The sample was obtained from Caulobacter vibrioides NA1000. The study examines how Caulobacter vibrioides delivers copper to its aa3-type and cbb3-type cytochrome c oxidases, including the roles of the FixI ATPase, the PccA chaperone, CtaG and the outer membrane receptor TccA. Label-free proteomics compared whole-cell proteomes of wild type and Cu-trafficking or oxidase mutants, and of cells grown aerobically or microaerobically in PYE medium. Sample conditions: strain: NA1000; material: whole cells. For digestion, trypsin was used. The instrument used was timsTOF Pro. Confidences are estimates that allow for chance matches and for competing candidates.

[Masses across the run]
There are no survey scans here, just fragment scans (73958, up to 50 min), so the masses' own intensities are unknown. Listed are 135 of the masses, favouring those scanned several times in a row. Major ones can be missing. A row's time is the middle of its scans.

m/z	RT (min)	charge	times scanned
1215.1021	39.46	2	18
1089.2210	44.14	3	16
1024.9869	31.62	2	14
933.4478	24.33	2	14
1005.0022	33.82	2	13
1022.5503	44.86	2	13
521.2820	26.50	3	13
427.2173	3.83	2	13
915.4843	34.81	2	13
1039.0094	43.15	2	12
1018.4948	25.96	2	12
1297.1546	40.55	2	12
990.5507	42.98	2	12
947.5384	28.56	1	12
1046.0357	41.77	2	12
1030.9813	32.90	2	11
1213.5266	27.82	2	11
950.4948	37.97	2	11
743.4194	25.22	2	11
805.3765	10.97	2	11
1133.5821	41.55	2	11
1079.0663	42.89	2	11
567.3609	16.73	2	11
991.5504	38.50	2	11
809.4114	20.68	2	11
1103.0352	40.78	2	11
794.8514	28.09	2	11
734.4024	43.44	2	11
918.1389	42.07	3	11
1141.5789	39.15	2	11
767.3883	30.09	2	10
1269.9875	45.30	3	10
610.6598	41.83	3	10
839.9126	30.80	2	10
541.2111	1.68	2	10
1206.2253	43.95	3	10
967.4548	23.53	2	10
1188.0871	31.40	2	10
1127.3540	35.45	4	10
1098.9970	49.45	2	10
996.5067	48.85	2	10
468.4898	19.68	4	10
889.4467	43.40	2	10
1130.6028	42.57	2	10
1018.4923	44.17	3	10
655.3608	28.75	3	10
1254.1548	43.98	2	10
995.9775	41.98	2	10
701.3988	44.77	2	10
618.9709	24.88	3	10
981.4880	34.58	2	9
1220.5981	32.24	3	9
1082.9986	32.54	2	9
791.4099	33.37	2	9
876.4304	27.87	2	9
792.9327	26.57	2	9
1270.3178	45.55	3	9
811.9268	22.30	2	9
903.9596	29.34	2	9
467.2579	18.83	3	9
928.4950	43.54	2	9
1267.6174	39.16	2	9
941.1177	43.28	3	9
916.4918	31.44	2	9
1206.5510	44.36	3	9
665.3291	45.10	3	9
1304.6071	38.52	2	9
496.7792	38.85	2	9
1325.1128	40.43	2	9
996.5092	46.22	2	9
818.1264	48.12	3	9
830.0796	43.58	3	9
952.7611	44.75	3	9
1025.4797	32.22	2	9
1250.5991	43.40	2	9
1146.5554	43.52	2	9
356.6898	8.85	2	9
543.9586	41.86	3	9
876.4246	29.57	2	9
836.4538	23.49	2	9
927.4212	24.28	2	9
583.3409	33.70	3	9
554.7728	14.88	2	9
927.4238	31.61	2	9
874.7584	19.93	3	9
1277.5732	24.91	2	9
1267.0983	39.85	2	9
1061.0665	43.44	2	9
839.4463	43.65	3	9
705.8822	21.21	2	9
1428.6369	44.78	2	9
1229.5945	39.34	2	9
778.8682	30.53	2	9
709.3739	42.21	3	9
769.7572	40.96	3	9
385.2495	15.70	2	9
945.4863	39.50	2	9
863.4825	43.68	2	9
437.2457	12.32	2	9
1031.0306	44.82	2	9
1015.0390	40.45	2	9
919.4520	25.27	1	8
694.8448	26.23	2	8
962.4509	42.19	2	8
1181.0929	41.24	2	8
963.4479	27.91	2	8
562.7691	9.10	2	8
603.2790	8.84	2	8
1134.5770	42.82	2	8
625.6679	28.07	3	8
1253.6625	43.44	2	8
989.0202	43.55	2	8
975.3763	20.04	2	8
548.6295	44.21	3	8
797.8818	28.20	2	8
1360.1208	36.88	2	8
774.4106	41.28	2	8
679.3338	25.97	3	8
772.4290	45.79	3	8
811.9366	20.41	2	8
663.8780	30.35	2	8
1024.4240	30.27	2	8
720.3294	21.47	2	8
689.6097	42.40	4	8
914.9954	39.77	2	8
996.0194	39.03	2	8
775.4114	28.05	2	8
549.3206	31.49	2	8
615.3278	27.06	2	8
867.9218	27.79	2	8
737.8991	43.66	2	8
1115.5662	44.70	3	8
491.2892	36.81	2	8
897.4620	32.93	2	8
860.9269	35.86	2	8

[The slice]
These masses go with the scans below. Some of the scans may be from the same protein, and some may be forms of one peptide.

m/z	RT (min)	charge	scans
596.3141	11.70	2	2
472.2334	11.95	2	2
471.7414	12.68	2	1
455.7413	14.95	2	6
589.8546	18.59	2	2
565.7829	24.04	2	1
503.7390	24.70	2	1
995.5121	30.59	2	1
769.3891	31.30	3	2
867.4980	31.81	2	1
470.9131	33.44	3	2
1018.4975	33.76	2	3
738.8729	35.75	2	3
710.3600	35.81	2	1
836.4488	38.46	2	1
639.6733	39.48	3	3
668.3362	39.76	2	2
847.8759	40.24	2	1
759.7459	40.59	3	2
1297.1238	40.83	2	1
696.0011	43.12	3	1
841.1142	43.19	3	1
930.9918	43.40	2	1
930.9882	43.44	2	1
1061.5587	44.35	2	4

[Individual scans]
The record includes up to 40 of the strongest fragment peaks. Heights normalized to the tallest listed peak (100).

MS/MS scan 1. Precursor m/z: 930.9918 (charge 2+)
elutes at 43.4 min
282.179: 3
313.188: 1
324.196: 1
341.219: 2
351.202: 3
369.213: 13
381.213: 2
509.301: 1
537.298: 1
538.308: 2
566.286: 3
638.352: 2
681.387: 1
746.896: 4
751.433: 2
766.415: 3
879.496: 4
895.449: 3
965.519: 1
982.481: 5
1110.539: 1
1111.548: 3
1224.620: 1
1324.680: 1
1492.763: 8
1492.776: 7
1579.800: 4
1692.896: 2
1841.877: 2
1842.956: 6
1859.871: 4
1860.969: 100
Rank 1: PALSPATLQSESLGQSFK, probability 0.99
Peak assignments:
282.179: b(3)+
341.219: a(4)+
351.202: b(4)-H2O+
369.213: b(4)+
381.213: y(3)+
537.298: b(6)+
566.286: y(5)+
638.352: b(7)+
746.896: y(14)++
751.433: b(8)+
766.415: y(7)+
879.496: b(9)+
895.449: y(8)+
982.481: y(9)+
1110.539: y(10)+
1324.680: y(12)+
1492.763: y(14)+
1579.800: y(15)+
1692.896: y(16)+
1860.969: precursor+

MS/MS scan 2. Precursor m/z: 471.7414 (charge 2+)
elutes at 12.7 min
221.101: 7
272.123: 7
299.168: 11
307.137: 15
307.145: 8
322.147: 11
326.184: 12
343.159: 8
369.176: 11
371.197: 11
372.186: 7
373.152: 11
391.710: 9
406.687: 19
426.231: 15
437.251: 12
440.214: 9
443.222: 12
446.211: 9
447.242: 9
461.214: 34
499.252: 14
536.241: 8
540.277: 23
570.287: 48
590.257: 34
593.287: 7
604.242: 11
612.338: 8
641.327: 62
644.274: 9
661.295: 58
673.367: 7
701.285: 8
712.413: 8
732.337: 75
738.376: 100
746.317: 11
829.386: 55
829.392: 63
Rank 1: LPDPFAPW, probability 0.95
Peak assignments:
570.287: b(5)+
641.327: b(6)+
732.337: y(6)+
738.376: b(7)+
829.386: y(7)+

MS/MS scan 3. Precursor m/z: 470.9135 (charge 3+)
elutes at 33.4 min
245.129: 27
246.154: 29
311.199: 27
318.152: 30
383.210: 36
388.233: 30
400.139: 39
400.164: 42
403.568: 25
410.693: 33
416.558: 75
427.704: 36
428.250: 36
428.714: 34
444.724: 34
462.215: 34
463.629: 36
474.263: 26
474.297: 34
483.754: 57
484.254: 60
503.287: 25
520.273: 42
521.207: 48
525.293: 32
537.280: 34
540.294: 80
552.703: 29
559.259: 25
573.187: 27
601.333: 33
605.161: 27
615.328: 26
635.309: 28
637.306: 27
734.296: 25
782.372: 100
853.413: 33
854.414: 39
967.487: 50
Rank 1: YPALLAFDHHAR, probability 0.99
Peak assignments:
246.154: y(2)+
318.152: y(5)++
383.210: y(3)+
400.164: internal-FDH
416.558: y(11)+++
483.754: y(8)++
484.254: y(8)++ isotope
520.273: y(4)+
540.294: y(9)++
615.328: y(11)-H2O++
635.309: y(5)+
782.372: y(6)+
853.413: y(7)+

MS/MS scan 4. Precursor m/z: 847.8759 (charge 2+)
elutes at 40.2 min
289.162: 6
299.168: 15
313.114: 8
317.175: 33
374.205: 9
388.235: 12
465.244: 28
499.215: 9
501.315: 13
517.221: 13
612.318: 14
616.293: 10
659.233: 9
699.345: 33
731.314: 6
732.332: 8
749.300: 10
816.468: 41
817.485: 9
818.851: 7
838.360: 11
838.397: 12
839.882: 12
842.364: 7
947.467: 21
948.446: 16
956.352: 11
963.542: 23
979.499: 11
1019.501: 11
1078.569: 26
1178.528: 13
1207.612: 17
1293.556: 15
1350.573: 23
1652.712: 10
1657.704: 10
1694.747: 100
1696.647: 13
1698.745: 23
Rank 1: SGSLGDC(cam)ATFSFFGNK, probability 0.99
Peak assignments:
465.244: y(4)+
499.215: b(6)-H2O+
517.221: b(6)+
612.318: y(5)+
699.345: y(6)+
732.332: y(13)++
947.467: y(8)+
1178.528: y(10)+
1293.556: y(11)+
1350.573: y(12)+
1694.747: precursor+
Probable second peptide in the scan: ITSNAEDFPAFIVNR (2+, m/z 847.43): y(2)+ 289.162, y(4)+ 501.315, b(6)+ 616.293, b(7)+ 731.314, y(7)+ 816.468, y(8)+ 963.542, y(9)+ 1078.569, y(10)+ 1207.612

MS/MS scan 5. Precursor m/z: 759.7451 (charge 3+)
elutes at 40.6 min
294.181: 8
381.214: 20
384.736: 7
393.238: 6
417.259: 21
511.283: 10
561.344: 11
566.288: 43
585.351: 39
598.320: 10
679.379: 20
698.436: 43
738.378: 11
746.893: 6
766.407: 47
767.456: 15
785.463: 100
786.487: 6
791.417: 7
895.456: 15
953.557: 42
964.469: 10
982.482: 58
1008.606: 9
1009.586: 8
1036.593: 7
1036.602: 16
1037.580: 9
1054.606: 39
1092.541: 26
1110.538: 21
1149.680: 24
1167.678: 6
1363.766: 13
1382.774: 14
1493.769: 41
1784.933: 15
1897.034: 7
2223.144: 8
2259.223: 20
Relative to scan 1, the neutral mass is about 416.24 Da heavier. Recurring here: scan 1's y(3)+, y(5)+, y(7)+, y(8)+, y(9)+, y(10)+ and y(14)++. Moved by the same mass: scan 1's b(3)+ to 698.436 (b(6)+ here), b(4)+ to 785.463 (b(7)+ here), b(6)+ to 953.557 (b(9)+ here), b(7)+ to 1054.606 (b(10)+ here), b(8)+ to 1167.678 (b(11)+ here).
Rank 1: RFLPALSPATLQSESLGQSFK, probability 0.99
Peak assignments:
294.181: y(2)+
381.214: y(3)+
393.238: b(7)++
417.259: b(3)+
566.288: y(5)+
585.351: b(5)+
598.320: internal-PATLQS
679.379: y(6)+
698.436: b(6)+
738.378: y(14)-NH3++
746.893: y(14)++
766.407: y(7)+
767.456: b(7)-H2O+
785.463: b(7)+
791.417: b(15)-NH3++
895.456: y(8)+
953.557: b(9)+
964.469: y(9)-H2O+
982.482: y(9)+
1036.593: b(10)-H2O+
1037.580: b(10)-NH3+
1054.606: b(10)+
1092.541: y(10)-H2O+
1110.538: y(10)+
1149.680: b(11)-H2O+
1167.678: b(11)+
1382.774: b(13)+
1897.034: b(18)+

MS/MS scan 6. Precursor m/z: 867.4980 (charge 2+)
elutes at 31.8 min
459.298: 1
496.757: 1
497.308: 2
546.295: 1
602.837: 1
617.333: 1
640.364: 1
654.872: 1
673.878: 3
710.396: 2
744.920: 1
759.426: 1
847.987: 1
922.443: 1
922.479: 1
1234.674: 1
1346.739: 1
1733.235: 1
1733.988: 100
Rank 1: ALVAAAPERGPELAAVAK, probability 0.60
Peak assignments:
459.298: y(5)+
497.308: b(6)+
654.872: y(13)++
673.878: b(14)++
1346.739: b(14)+
1733.988: precursor+

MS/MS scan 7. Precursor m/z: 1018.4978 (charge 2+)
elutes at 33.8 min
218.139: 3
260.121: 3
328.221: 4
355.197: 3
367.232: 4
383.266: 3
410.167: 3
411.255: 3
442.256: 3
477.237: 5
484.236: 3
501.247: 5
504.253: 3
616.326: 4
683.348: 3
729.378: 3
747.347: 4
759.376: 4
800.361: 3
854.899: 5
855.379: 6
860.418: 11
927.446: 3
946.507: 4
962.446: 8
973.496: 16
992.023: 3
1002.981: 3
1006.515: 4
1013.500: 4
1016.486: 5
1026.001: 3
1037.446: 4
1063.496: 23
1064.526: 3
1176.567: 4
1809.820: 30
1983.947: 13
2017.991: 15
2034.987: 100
Rank 1: IITTGEGGMITTNDDDLAAK, probability 0.90
Peak assignments:
328.221: b(3)+
411.255: b(4)-H2O+
729.378: b(8)+
747.347: y(7)+
854.899: y(17)++
860.418: b(9)+
962.446: y(9)+
973.496: b(10)+
1063.496: y(10)+
1176.567: y(11)+
1809.820: y(18)+

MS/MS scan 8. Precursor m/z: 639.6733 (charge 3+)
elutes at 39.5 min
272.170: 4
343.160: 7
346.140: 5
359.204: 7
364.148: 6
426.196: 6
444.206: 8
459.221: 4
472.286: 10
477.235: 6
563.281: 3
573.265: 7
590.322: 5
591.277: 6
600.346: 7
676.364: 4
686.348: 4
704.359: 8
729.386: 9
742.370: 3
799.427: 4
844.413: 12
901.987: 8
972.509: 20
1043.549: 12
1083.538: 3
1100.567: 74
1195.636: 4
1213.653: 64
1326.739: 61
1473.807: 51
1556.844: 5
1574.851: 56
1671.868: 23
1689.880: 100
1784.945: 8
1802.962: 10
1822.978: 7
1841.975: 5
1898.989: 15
Rank 1: GGLDTFLLGAKDEQLSPR, probability 0.99
Peak assignments:
272.170: y(2)+
343.160: b(4)+
346.140: internal-DTF-H2O
359.204: y(3)+
364.148: internal-DTF
426.196: b(5)-H2O+
444.206: b(5)+
472.286: y(4)+
477.235: internal-LDTF
563.281: a(6)+
573.265: b(6)-H2O+
591.277: b(6)+
600.346: y(5)+
676.364: a(7)+
686.348: b(7)-H2O+
704.359: b(7)+
729.386: y(6)+
799.427: b(8)-H2O+
844.413: y(7)+
901.987: y(16)++
972.509: y(8)+
1043.549: y(9)+
1083.538: y(10)-NH3+
1100.567: y(10)+
1195.636: y(11)-H2O+
1213.653: y(11)+
1326.739: y(12)+
1473.807: y(13)+
1556.844: y(14)-H2O+
1574.851: y(14)+
1671.868: y(15)-H2O+
1689.880: y(15)+
1784.945: y(16)-H2O+
1802.962: y(16)+
1841.975: y(17)-H2O+

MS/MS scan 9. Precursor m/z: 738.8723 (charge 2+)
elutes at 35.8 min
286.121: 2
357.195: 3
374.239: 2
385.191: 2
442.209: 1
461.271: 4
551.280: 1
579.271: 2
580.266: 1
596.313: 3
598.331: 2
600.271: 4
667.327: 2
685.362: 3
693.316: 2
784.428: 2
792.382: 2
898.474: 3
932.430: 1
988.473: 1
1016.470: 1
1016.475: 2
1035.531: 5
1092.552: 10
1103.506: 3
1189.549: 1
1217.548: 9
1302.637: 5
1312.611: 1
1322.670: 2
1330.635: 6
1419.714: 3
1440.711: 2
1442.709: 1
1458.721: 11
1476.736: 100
Rank 1: GPMVGHNVSHSNIK, probability 0.99
Peak assignments:
286.121: b(3)+
357.195: a(4)+
374.239: y(3)+
385.191: b(4)+
442.209: b(5)+
461.271: y(4)+
579.271: b(6)+
596.313: y(11)++
598.331: y(5)+
600.271: b(12)-H2O++
685.362: y(6)+
693.316: b(7)+
784.428: y(7)+
792.382: b(8)+
898.474: y(8)+
988.473: a(10)+
1016.475: b(10)+
1035.531: y(9)+
1092.552: y(10)+
1103.506: b(11)+
1189.549: a(12)+
1217.548: b(12)+
1302.637: a(13)+
1312.611: b(13)-H2O+
1322.670: y(12)+
1330.635: b(13)+
1419.714: y(13)+
1476.736: precursor+

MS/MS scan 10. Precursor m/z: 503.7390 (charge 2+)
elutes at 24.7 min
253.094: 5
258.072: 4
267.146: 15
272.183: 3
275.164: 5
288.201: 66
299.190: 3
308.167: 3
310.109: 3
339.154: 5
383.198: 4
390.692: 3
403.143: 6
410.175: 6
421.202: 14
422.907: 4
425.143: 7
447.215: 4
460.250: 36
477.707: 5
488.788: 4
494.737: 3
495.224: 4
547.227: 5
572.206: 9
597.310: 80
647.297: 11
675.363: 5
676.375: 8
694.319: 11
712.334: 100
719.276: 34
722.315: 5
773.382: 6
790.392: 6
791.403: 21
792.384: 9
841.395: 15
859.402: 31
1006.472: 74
Rank 1: FFDHGDLR, probability 0.99
Peak assignments:
253.094: internal-DH
267.146: a(2)+
288.201: y(2)+
410.175: b(3)+
421.202: y(7)-H2O++
425.143: internal-DHGD
460.250: y(4)+
494.737: precursor-H2O++
495.224: precursor-NH3++
547.227: b(4)+
597.310: y(5)+
694.319: y(6)-H2O+
712.334: y(6)+
719.276: b(6)+
841.395: y(7)-H2O+
859.402: y(7)+
1006.472: precursor+

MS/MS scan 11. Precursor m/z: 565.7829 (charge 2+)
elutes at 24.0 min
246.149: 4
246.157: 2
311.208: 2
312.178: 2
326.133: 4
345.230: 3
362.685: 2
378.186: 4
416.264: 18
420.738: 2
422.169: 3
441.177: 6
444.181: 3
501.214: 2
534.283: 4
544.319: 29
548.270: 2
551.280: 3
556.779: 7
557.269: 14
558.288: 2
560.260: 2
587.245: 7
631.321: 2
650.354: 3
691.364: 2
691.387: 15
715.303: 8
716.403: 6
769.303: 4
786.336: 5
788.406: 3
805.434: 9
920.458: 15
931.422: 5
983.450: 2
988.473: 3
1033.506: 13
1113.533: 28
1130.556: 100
Rank 1: (ac)-MSAAPSQAVAR, probability 0.90
Peak assignments:
246.157: y(2)+
345.230: y(3)+
416.264: y(4)+
544.319: y(5)+
556.779: precursor-H2O++
557.269: precursor-NH3++
587.245: b(6)+
715.303: b(7)+
769.303: b(8)-NH3+
786.336: b(8)+
1130.556: precursor+

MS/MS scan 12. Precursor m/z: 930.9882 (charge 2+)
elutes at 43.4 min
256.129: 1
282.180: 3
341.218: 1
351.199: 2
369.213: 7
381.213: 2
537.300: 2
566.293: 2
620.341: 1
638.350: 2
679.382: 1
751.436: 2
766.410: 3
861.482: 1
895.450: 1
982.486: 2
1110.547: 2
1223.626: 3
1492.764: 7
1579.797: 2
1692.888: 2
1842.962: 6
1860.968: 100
The same precursor as scan 1 and at about the same time. The peaks in common include that scan's y(5)+, y(7)+, y(8)+, y(9)+, y(10)+, y(14)+, y(15)+ and y(16)+.
Rank 1: PALSPATLQSESLGQSFK, probability 0.99
Peak assignments:
256.129: internal-SPA
282.180: b(3)+
341.218: a(4)+
351.199: b(4)-H2O+
369.213: b(4)+
381.213: y(3)+
537.300: b(6)+
566.293: y(5)+
620.341: b(7)-H2O+
638.350: b(7)+
679.382: y(6)+
751.436: b(8)+
766.410: y(7)+
861.482: b(9)-H2O+
895.450: y(8)+
982.486: y(9)+
1110.547: y(10)+
1223.626: y(11)+
1492.764: y(14)+
1579.797: y(15)+
1692.888: y(16)+
1860.968: precursor+

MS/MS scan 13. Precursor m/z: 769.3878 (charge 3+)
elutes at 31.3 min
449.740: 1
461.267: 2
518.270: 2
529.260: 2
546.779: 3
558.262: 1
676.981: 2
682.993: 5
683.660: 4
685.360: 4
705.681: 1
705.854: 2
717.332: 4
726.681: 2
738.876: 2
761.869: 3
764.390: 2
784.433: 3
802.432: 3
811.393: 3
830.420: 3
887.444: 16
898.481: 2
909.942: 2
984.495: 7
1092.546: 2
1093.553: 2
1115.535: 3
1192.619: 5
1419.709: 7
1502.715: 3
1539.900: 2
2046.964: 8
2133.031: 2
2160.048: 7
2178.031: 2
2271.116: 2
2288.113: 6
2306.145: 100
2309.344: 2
Against scan 9, this peptide measures about 829.41 Da heavier. Shared peaks include that scan's y(4)+, y(6)+, y(7)+, y(8)+, y(10)+ and y(13)+. Moved by the same mass: that scan's b(3)+ to 1115.535 (b(10)+ here), b(12)+ to 2046.964 (b(19)+ here), b(13)+ to 2160.048 (b(20)+ here).
Rank 1: RC(cam)ELTGIGPMVGHNVSHSNIK, probability 0.99
Peak assignments:
449.740: y(8)++
461.267: y(4)+
518.270: y(9)++
546.779: y(10)++
558.262: b(10)++
685.360: y(6)+
717.332: b(6)+
738.876: y(14)++
761.869: b(14)++
784.433: y(7)+
811.393: b(15)++
830.420: b(7)+
887.444: b(8)+
898.481: y(8)+
984.495: b(9)+
1092.546: y(10)+
1093.553: y(10)+ isotope
1115.535: b(10)+
1419.709: y(13)+
2046.964: b(19)+
2133.031: y(20)-NH3+
2160.048: b(20)+
2306.145: precursor+

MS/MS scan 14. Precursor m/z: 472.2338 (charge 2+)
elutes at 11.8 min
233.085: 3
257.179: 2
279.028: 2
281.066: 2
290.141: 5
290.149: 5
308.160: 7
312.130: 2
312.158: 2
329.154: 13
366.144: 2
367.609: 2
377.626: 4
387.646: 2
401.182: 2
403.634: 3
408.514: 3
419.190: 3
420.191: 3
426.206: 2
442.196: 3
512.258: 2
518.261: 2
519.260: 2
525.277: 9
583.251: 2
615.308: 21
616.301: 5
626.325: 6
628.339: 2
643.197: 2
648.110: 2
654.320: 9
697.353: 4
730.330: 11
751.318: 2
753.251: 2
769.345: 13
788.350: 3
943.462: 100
Rank 1: GRDPVEDR, probability 0.99
Peak assignments:
290.149: y(2)+
308.160: y(5)++
312.130: b(3)-NH3+
329.154: b(3)+
401.182: y(3)-H2O+
419.190: y(3)+
426.206: b(4)+
518.261: y(4)+
525.277: b(5)+
615.308: y(5)+
626.325: a(6)+
654.320: b(6)+
730.330: y(6)+
769.345: b(7)+
943.462: precursor+

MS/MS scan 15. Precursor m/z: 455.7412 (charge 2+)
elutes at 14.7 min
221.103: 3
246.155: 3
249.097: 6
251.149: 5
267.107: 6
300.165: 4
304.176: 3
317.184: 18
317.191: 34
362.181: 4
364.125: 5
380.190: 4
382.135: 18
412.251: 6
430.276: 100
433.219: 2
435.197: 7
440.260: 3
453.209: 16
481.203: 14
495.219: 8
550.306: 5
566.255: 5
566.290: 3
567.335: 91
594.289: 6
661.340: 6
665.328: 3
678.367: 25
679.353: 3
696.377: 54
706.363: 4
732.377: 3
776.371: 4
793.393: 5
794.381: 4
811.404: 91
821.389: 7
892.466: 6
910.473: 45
Rank 1: VDEHLAAR, probability 0.99
Peak assignments:
246.155: y(2)+
249.097: internal-EH-H2O
251.149: internal-HL
267.107: internal-EH
300.165: y(3)-NH3+
317.191: y(3)+
362.181: internal-EHL-H2O
364.125: internal-DEH-H2O
380.190: internal-EHL
382.135: internal-DEH
430.276: y(4)+
453.209: a(4)+
481.203: b(4)+
495.219: internal-DEHL
550.306: y(5)-NH3+
566.290: a(5)+
567.335: y(5)+
594.289: b(5)+
665.328: b(6)+
678.367: y(6)-H2O+
679.353: y(6)-NH3+
696.377: y(6)+
793.393: y(7)-H2O+
794.381: y(7)-NH3+
811.404: y(7)+
910.473: precursor+

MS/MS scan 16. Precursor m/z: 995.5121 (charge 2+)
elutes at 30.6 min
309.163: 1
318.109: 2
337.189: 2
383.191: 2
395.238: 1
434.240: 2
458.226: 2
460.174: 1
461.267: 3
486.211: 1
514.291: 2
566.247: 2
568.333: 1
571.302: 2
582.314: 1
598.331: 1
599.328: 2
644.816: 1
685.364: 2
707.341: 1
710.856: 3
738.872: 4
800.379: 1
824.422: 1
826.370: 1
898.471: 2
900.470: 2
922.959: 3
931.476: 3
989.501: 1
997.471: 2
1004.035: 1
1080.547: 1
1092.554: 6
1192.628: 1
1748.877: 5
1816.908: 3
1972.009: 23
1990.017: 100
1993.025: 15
Relative to scan 13, this peptide measures about 316.13 Da lighter. Recurring here: that scan's y(4)+, y(6)+ and y(14)++. Moved by the same mass: that scan's b(7)+ to 514.291 (b(5)+ here), b(8)+ to 571.302 (b(6)+ here).
Rank 1: ELTGIGPMVGHNVSHSNIK, probability 0.90
Peak assignments:
383.191: b(4)-H2O+
461.267: y(4)+
514.291: b(5)+
571.302: b(6)+
598.331: y(5)+
644.816: b(13)-NH3++
685.364: y(6)+
738.872: y(14)++
800.379: b(16)-NH3++
898.471: b(9)+
1092.554: b(11)+
1990.017: precursor+

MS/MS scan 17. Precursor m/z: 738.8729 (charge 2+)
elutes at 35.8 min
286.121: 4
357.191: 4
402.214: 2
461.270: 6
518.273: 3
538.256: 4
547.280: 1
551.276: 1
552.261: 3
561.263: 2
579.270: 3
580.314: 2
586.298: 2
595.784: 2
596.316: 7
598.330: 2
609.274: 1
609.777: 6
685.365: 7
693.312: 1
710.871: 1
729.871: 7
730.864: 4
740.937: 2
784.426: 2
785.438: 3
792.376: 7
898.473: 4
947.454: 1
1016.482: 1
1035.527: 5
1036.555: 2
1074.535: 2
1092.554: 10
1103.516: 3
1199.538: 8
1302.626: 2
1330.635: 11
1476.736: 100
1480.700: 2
The same precursor as scan 9 and at about the same time. The peaks in common include scan 9's y(4)+, y(5)+, y(6)+, y(7)+, y(8)+, y(9)+, y(10)+ and y(11)++.
Rank 1: GPMVGHNVSHSNIK, probability 0.99
Peak assignments:
286.121: b(3)+
461.270: y(4)+
518.273: y(9)++
551.276: a(6)+
552.261: b(11)++
561.263: b(6)-H2O+
579.270: b(6)+
580.314: y(5)-H2O+
596.316: y(11)++
598.330: y(5)+
609.274: b(12)++
685.365: y(6)+
693.312: b(7)+
729.871: precursor-H2O++
784.426: y(7)+
792.376: b(8)+
898.473: y(8)+
1016.482: b(10)+
1035.527: y(9)+
1074.535: y(10)-H2O+
1092.554: y(10)+
1103.516: b(11)+
1199.538: b(12)-H2O+
1330.635: b(13)+
1476.736: precursor+

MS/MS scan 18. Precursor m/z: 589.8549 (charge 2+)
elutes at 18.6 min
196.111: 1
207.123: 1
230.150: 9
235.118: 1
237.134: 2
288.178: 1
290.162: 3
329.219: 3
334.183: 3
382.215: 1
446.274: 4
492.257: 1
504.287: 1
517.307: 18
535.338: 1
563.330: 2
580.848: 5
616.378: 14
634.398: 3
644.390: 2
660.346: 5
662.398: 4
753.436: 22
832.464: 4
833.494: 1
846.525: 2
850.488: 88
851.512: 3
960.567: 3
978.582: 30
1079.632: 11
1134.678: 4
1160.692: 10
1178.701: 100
Rank 1: VTKPHVALTGR, probability 0.99
Peak assignments:
207.123: internal-PH-CO
230.150: internal-TK
235.118: internal-PH
237.134: internal-HV
329.219: b(3)+
446.274: y(4)+
517.307: y(5)+
535.338: a(5)+
563.330: b(5)+
580.848: precursor-H2O++
616.378: y(6)+
644.390: b(6)-H2O+
662.398: b(6)+
753.436: y(7)+
846.525: b(8)+
850.488: y(8)+
960.567: y(9)-H2O+
978.582: y(9)+
1079.632: y(10)+
1178.701: precursor+

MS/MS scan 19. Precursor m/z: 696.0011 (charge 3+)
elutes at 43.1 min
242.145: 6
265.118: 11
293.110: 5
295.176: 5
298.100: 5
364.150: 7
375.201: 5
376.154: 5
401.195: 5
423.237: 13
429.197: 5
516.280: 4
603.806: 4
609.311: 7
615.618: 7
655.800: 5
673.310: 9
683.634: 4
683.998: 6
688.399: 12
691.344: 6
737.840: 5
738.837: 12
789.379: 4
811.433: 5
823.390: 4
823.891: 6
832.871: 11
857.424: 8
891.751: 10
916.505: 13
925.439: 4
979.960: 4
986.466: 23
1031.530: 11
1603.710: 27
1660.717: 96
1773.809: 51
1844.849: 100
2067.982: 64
Rank 1: QIALGEEIMDEYRDTFR, probability 0.99
Peak assignments:
242.145: b(2)+
265.118: internal-EY-CO
293.110: internal-EY
295.176: b(3)-H2O+
364.150: internal-DTF
423.237: y(3)+
429.197: internal-LGEE
615.618: y(15)+++
673.310: y(10)++
737.840: y(11)++
823.390: b(14)-H2O++
823.891: b(14)-H2O++ isotope
857.424: y(6)+
986.466: y(7)+
1603.710: y(12)+
1660.717: y(13)+
1773.809: y(14)+
1844.849: y(15)+

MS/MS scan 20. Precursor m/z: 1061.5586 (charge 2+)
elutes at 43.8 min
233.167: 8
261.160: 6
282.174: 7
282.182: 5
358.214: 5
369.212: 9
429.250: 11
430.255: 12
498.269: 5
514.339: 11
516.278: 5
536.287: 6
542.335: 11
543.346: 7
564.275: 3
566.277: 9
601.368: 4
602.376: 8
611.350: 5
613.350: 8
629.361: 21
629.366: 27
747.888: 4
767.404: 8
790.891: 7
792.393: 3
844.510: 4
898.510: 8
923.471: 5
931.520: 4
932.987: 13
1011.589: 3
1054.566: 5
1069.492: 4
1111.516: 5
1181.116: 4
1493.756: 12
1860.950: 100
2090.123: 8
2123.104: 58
Rank 1: FLPALSPATLQSESLGQ(deam)SFK, probability 0.40
Peak assignments:
233.167: a(2)+
261.160: b(2)+
282.182: internal-LPA
358.214: b(3)+
369.212: internal-PALS
429.250: b(4)+
514.339: a(5)+
542.335: b(5)+
601.368: a(6)+
611.350: b(6)-H2O+
629.366: b(6)+
767.404: y(7)+
790.891: y(15)++
898.510: b(9)+
1011.589: b(10)+
1111.516: y(10)+
1493.756: y(14)+

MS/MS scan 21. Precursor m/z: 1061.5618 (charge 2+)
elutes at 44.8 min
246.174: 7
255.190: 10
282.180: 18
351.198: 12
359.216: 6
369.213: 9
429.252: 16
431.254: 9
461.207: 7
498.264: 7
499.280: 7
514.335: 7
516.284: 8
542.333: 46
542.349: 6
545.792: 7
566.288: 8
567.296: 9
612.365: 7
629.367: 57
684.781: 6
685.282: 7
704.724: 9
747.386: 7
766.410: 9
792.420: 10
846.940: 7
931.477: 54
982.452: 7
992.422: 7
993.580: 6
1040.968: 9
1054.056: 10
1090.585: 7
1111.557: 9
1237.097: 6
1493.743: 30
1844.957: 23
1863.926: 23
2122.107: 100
Rank 1: FLPALSPATLQ(deam)SESLGQSFK, probability 0.70
Peak assignments:
282.180: internal-LPA
369.213: internal-PALS
429.252: b(4)+
514.335: a(5)+
542.333: b(5)+
566.288: y(5)+
629.367: b(6)+
747.386: y(14)++
766.410: y(7)+
931.477: y(18)++
993.580: b(10)-H2O+
1493.743: y(14)+
1844.957: y(18)-NH3+
2122.107: precursor+

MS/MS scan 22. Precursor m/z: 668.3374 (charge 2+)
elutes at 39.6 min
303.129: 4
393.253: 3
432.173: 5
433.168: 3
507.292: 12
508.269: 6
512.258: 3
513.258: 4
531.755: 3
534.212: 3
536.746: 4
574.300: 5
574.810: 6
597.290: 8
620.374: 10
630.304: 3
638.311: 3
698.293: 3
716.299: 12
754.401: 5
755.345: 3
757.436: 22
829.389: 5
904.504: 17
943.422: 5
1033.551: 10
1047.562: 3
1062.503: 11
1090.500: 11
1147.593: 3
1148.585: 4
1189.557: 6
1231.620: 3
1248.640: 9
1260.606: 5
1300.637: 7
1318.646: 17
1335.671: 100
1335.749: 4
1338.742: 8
Rank 1: no confident match

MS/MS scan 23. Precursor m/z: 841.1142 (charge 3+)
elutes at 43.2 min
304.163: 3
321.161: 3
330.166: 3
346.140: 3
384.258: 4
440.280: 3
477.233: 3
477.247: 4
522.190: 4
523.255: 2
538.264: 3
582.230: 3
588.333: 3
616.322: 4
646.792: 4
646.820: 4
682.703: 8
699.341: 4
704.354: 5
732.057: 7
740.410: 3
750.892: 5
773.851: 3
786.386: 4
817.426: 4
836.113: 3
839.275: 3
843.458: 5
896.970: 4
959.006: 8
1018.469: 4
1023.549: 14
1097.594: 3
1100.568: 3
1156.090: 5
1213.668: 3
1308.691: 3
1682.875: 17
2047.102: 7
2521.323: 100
Rank 1: TLDFKGGLDTFLLGAKDEQLSPR, probability 0.90
Peak assignments:
330.166: b(3)+
477.233: b(4)+
896.970: b(17)++
959.006: y(18)++
1100.568: y(10)+
1308.691: b(12)+
2521.323: precursor+

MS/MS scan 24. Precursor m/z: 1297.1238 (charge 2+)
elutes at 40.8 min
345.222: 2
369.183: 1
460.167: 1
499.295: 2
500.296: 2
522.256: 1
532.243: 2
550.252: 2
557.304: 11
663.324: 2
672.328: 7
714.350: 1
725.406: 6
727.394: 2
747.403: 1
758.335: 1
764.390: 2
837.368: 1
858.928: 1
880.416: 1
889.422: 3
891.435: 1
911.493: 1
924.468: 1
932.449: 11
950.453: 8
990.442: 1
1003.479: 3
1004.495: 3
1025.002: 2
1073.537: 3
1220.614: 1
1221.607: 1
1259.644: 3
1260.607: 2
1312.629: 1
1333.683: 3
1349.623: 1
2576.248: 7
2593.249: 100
Rank 1: GDTLYLTDAPGGGMQIAPYDPDVAR, probability 0.90
Peak assignments:
345.222: y(3)+
369.183: b(4)-H2O+
522.256: a(5)+
532.243: b(5)-H2O+
550.252: b(5)+
557.304: y(5)+
663.324: b(6)+
672.328: y(6)+
764.390: b(7)+
932.449: y(8)+
950.453: b(9)+
1003.479: y(9)+
1349.623: b(14)+
Probable second peptide in the scan: TTTQSAGEITGNVLFYNAPEPLNR (2+, m/z 1297.14): y(4)+ 499.295, b(9)+ 889.422, y(9)+ 1073.537, y(10)+ 1220.614, b(13)+ 1260.607, y(11)+ 1333.683

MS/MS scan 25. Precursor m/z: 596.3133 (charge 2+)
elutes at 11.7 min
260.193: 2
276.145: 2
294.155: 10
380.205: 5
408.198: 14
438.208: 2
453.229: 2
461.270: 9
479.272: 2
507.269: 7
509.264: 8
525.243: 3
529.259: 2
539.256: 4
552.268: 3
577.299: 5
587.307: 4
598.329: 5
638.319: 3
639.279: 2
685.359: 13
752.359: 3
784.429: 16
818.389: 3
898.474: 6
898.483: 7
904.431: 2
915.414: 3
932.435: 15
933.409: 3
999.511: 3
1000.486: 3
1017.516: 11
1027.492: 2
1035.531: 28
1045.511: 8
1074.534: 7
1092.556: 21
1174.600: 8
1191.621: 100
Against scan 9, the neutral mass is about 285.12 Da lighter. Recurring here: that scan's y(4)+, y(5)+, y(6)+, y(7)+, y(8)+, y(9)+ and y(10)+. Shifted by that mass: scan 9's b(6)+ to 294.155 (b(3)+ here), b(7)+ to 408.198 (b(4)+ here), b(8)+ to 507.269 (b(5)+ here), b(11)+ to 818.389 (b(8)+ here), b(12)+ to 932.435 (b(9)+ here).
Rank 1: VGHNVSHSNIK, probability 0.99
Peak assignments:
260.193: y(2)+
276.145: b(3)-H2O+
294.155: b(3)+
380.205: a(4)+
408.198: b(4)+
438.208: internal-HNVS
461.270: y(4)+
479.272: a(5)+
507.269: b(5)+
509.264: y(9)-H2O++
587.307: precursor-H2O++
598.329: y(5)+
685.359: y(6)+
784.429: y(7)+
818.389: b(8)+
898.474: y(8)+
904.431: a(9)+
915.414: b(9)-NH3+
932.435: b(9)+
1017.516: y(9)-H2O+
1027.492: b(10)-H2O+
1035.531: y(9)+
1045.511: b(10)+
1074.534: y(10)-H2O+
1092.556: y(10)+
1191.621: precursor+

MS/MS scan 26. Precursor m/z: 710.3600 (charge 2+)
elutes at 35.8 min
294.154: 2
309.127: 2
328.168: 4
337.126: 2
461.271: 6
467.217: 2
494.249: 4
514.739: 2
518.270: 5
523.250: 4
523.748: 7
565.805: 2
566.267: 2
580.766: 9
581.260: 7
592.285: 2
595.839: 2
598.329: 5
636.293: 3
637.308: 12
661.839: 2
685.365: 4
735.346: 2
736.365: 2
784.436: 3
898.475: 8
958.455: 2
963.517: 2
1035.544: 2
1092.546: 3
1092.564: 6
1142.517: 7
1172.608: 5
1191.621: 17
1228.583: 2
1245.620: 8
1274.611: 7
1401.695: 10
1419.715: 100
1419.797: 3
Against scan 9, the neutral mass is about 57.02 Da lighter. Recurring here: that scan's y(4)+, y(5)+, y(6)+, y(7)+, y(8)+, y(9)+ and y(10)+. Shifted by that mass: that scan's b(4)+ to 328.168 (b(3)+ here), b(7)+ to 636.293 (b(6)+ here).
Rank 1: PMVGHNVSHSNIK, probability 0.99
Peak assignments:
294.154: internal-VGH
328.168: b(3)+
461.271: y(4)+
514.739: b(10)-H2O++
518.270: y(9)++
523.748: b(10)++
580.766: b(11)++
598.329: y(5)+
636.293: b(6)+
637.308: b(12)++
661.839: y(12)++
685.365: y(6)+
784.436: y(7)+
898.475: y(8)+
1035.544: y(9)+
1092.546: y(10)+
1142.517: b(11)-H2O+
1191.621: y(11)+
1419.715: precursor+

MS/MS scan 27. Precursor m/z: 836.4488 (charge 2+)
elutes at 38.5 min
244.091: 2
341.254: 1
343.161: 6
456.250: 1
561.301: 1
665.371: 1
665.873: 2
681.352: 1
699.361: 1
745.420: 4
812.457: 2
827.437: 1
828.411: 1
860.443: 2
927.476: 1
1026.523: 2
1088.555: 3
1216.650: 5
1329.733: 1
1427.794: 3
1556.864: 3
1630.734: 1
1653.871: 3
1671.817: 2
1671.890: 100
Rank 1: DQVIKDLDALGIESR, probability 0.99
Peak assignments:
244.091: b(2)+
341.254: internal-VIK
343.161: b(3)+
456.250: b(4)+
561.301: y(5)+
665.371: y(12)++
665.873: y(12)++ isotope
681.352: b(6)-H2O+
699.361: b(6)+
745.420: y(7)+
812.457: b(7)+
827.437: precursor-H2O++
860.443: y(8)+
927.476: b(8)+
1088.555: y(10)+
1216.650: y(11)+
1329.733: y(12)+
1556.864: y(14)+
1671.890: precursor+

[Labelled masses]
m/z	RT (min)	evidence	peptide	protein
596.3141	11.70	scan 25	VGHNVSHSNIK	rpmB
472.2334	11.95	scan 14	GRDPVEDR	Para-aminobenzoate synthetase component I (A0A0H3CAL9)
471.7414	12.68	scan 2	LPDPFAPW	CobW C-terminal domain-containing protein (A0A258CYP7)
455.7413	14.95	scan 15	VDEHLAAR	per
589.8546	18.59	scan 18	VTKPHVALTGR	per
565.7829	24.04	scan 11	(ac)-MSAAPSQAVAR	a variant or close relative of CobW C-terminal domain-containing protein (A0A258CYP7)
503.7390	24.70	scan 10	FFDHGDLR	PadR-family transcriptional regulator (A0A0H3CG28)
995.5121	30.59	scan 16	ELTGIGPMVGHNVSHSNIK	rpmB
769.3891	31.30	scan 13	RC(cam)ELTGIGPMVGHNVSHSNIK	rpmB
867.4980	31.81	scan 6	ALVAAAPERGPELAAVAK (uncertain)	smc, if the peptide is right
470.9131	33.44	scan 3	YPALLAFDHHAR	Para-aminobenzoate synthetase component I (A0A0H3CAL9)
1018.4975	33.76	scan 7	IITTGEGGMITTNDDDLAAK	per
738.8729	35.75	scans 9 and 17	GPMVGHNVSHSNIK	rpmB
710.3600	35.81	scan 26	PMVGHNVSHSNIK	rpmB
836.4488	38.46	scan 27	DQVIKDLDALGIESR	per
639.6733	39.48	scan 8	GGLDTFLLGAKDEQLSPR	rpmB
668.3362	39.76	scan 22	unknown	-
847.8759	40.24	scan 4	SGSLGDC(cam)ATFSFFGNK	per
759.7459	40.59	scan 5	RFLPALSPATLQSESLGQSFK	rpmB
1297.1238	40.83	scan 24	GDTLYLTDAPGGGMQIAPYDPDVAR	phd
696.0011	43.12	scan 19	QIALGEEIMDEYRDTFR	phd
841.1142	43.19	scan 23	TLDFKGGLDTFLLGAKDEQLSPR	rpmB
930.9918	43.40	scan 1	PALSPATLQSESLGQSFK	rpmB
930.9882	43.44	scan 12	PALSPATLQSESLGQSFK	rpmB
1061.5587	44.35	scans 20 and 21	FLPALSPATLQ(deam)SESLGQSFK (uncertain)	rpmB, if the peptide is right

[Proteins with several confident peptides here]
- Scans 1, 5, 8, 9, 12, 13, 16, 17, 23, 25 and 26: 9 peptides of Large ribosomal subunit protein bL28 (rpmB, B8H0R5). These scans cover residues 4-24, 28-48 and 58-80 of its 99 residues. Scans 20 and 21 may belong here too.
- Scans 2 and 11: 2 peptides of CobW C-terminal domain-containing protein (B7Z12_15770, A0A258CYP7) or of its close relatives.
- Scans 3 and 14: 2 peptides of Para-aminobenzoate synthetase component I (CCNA_03048, A0A0H3CAL9). These scans cover residues 196-207 and 348-355 of its 524 residues.
- Scans 4, 7, 15, 18 and 27: 5 peptides of GDP-perosamine synthase (per, Q9A9H3). These scans cover residues 171-206, 247-254, 272-282 and 301-315 of its 371 residues.
- Scans 19 and 24: 2 peptides of SpoVT-AbrB family transcription factor, phd antitoxin (phd, A0A0H3CF14). These scans cover residues 30-71 of its 75 residues.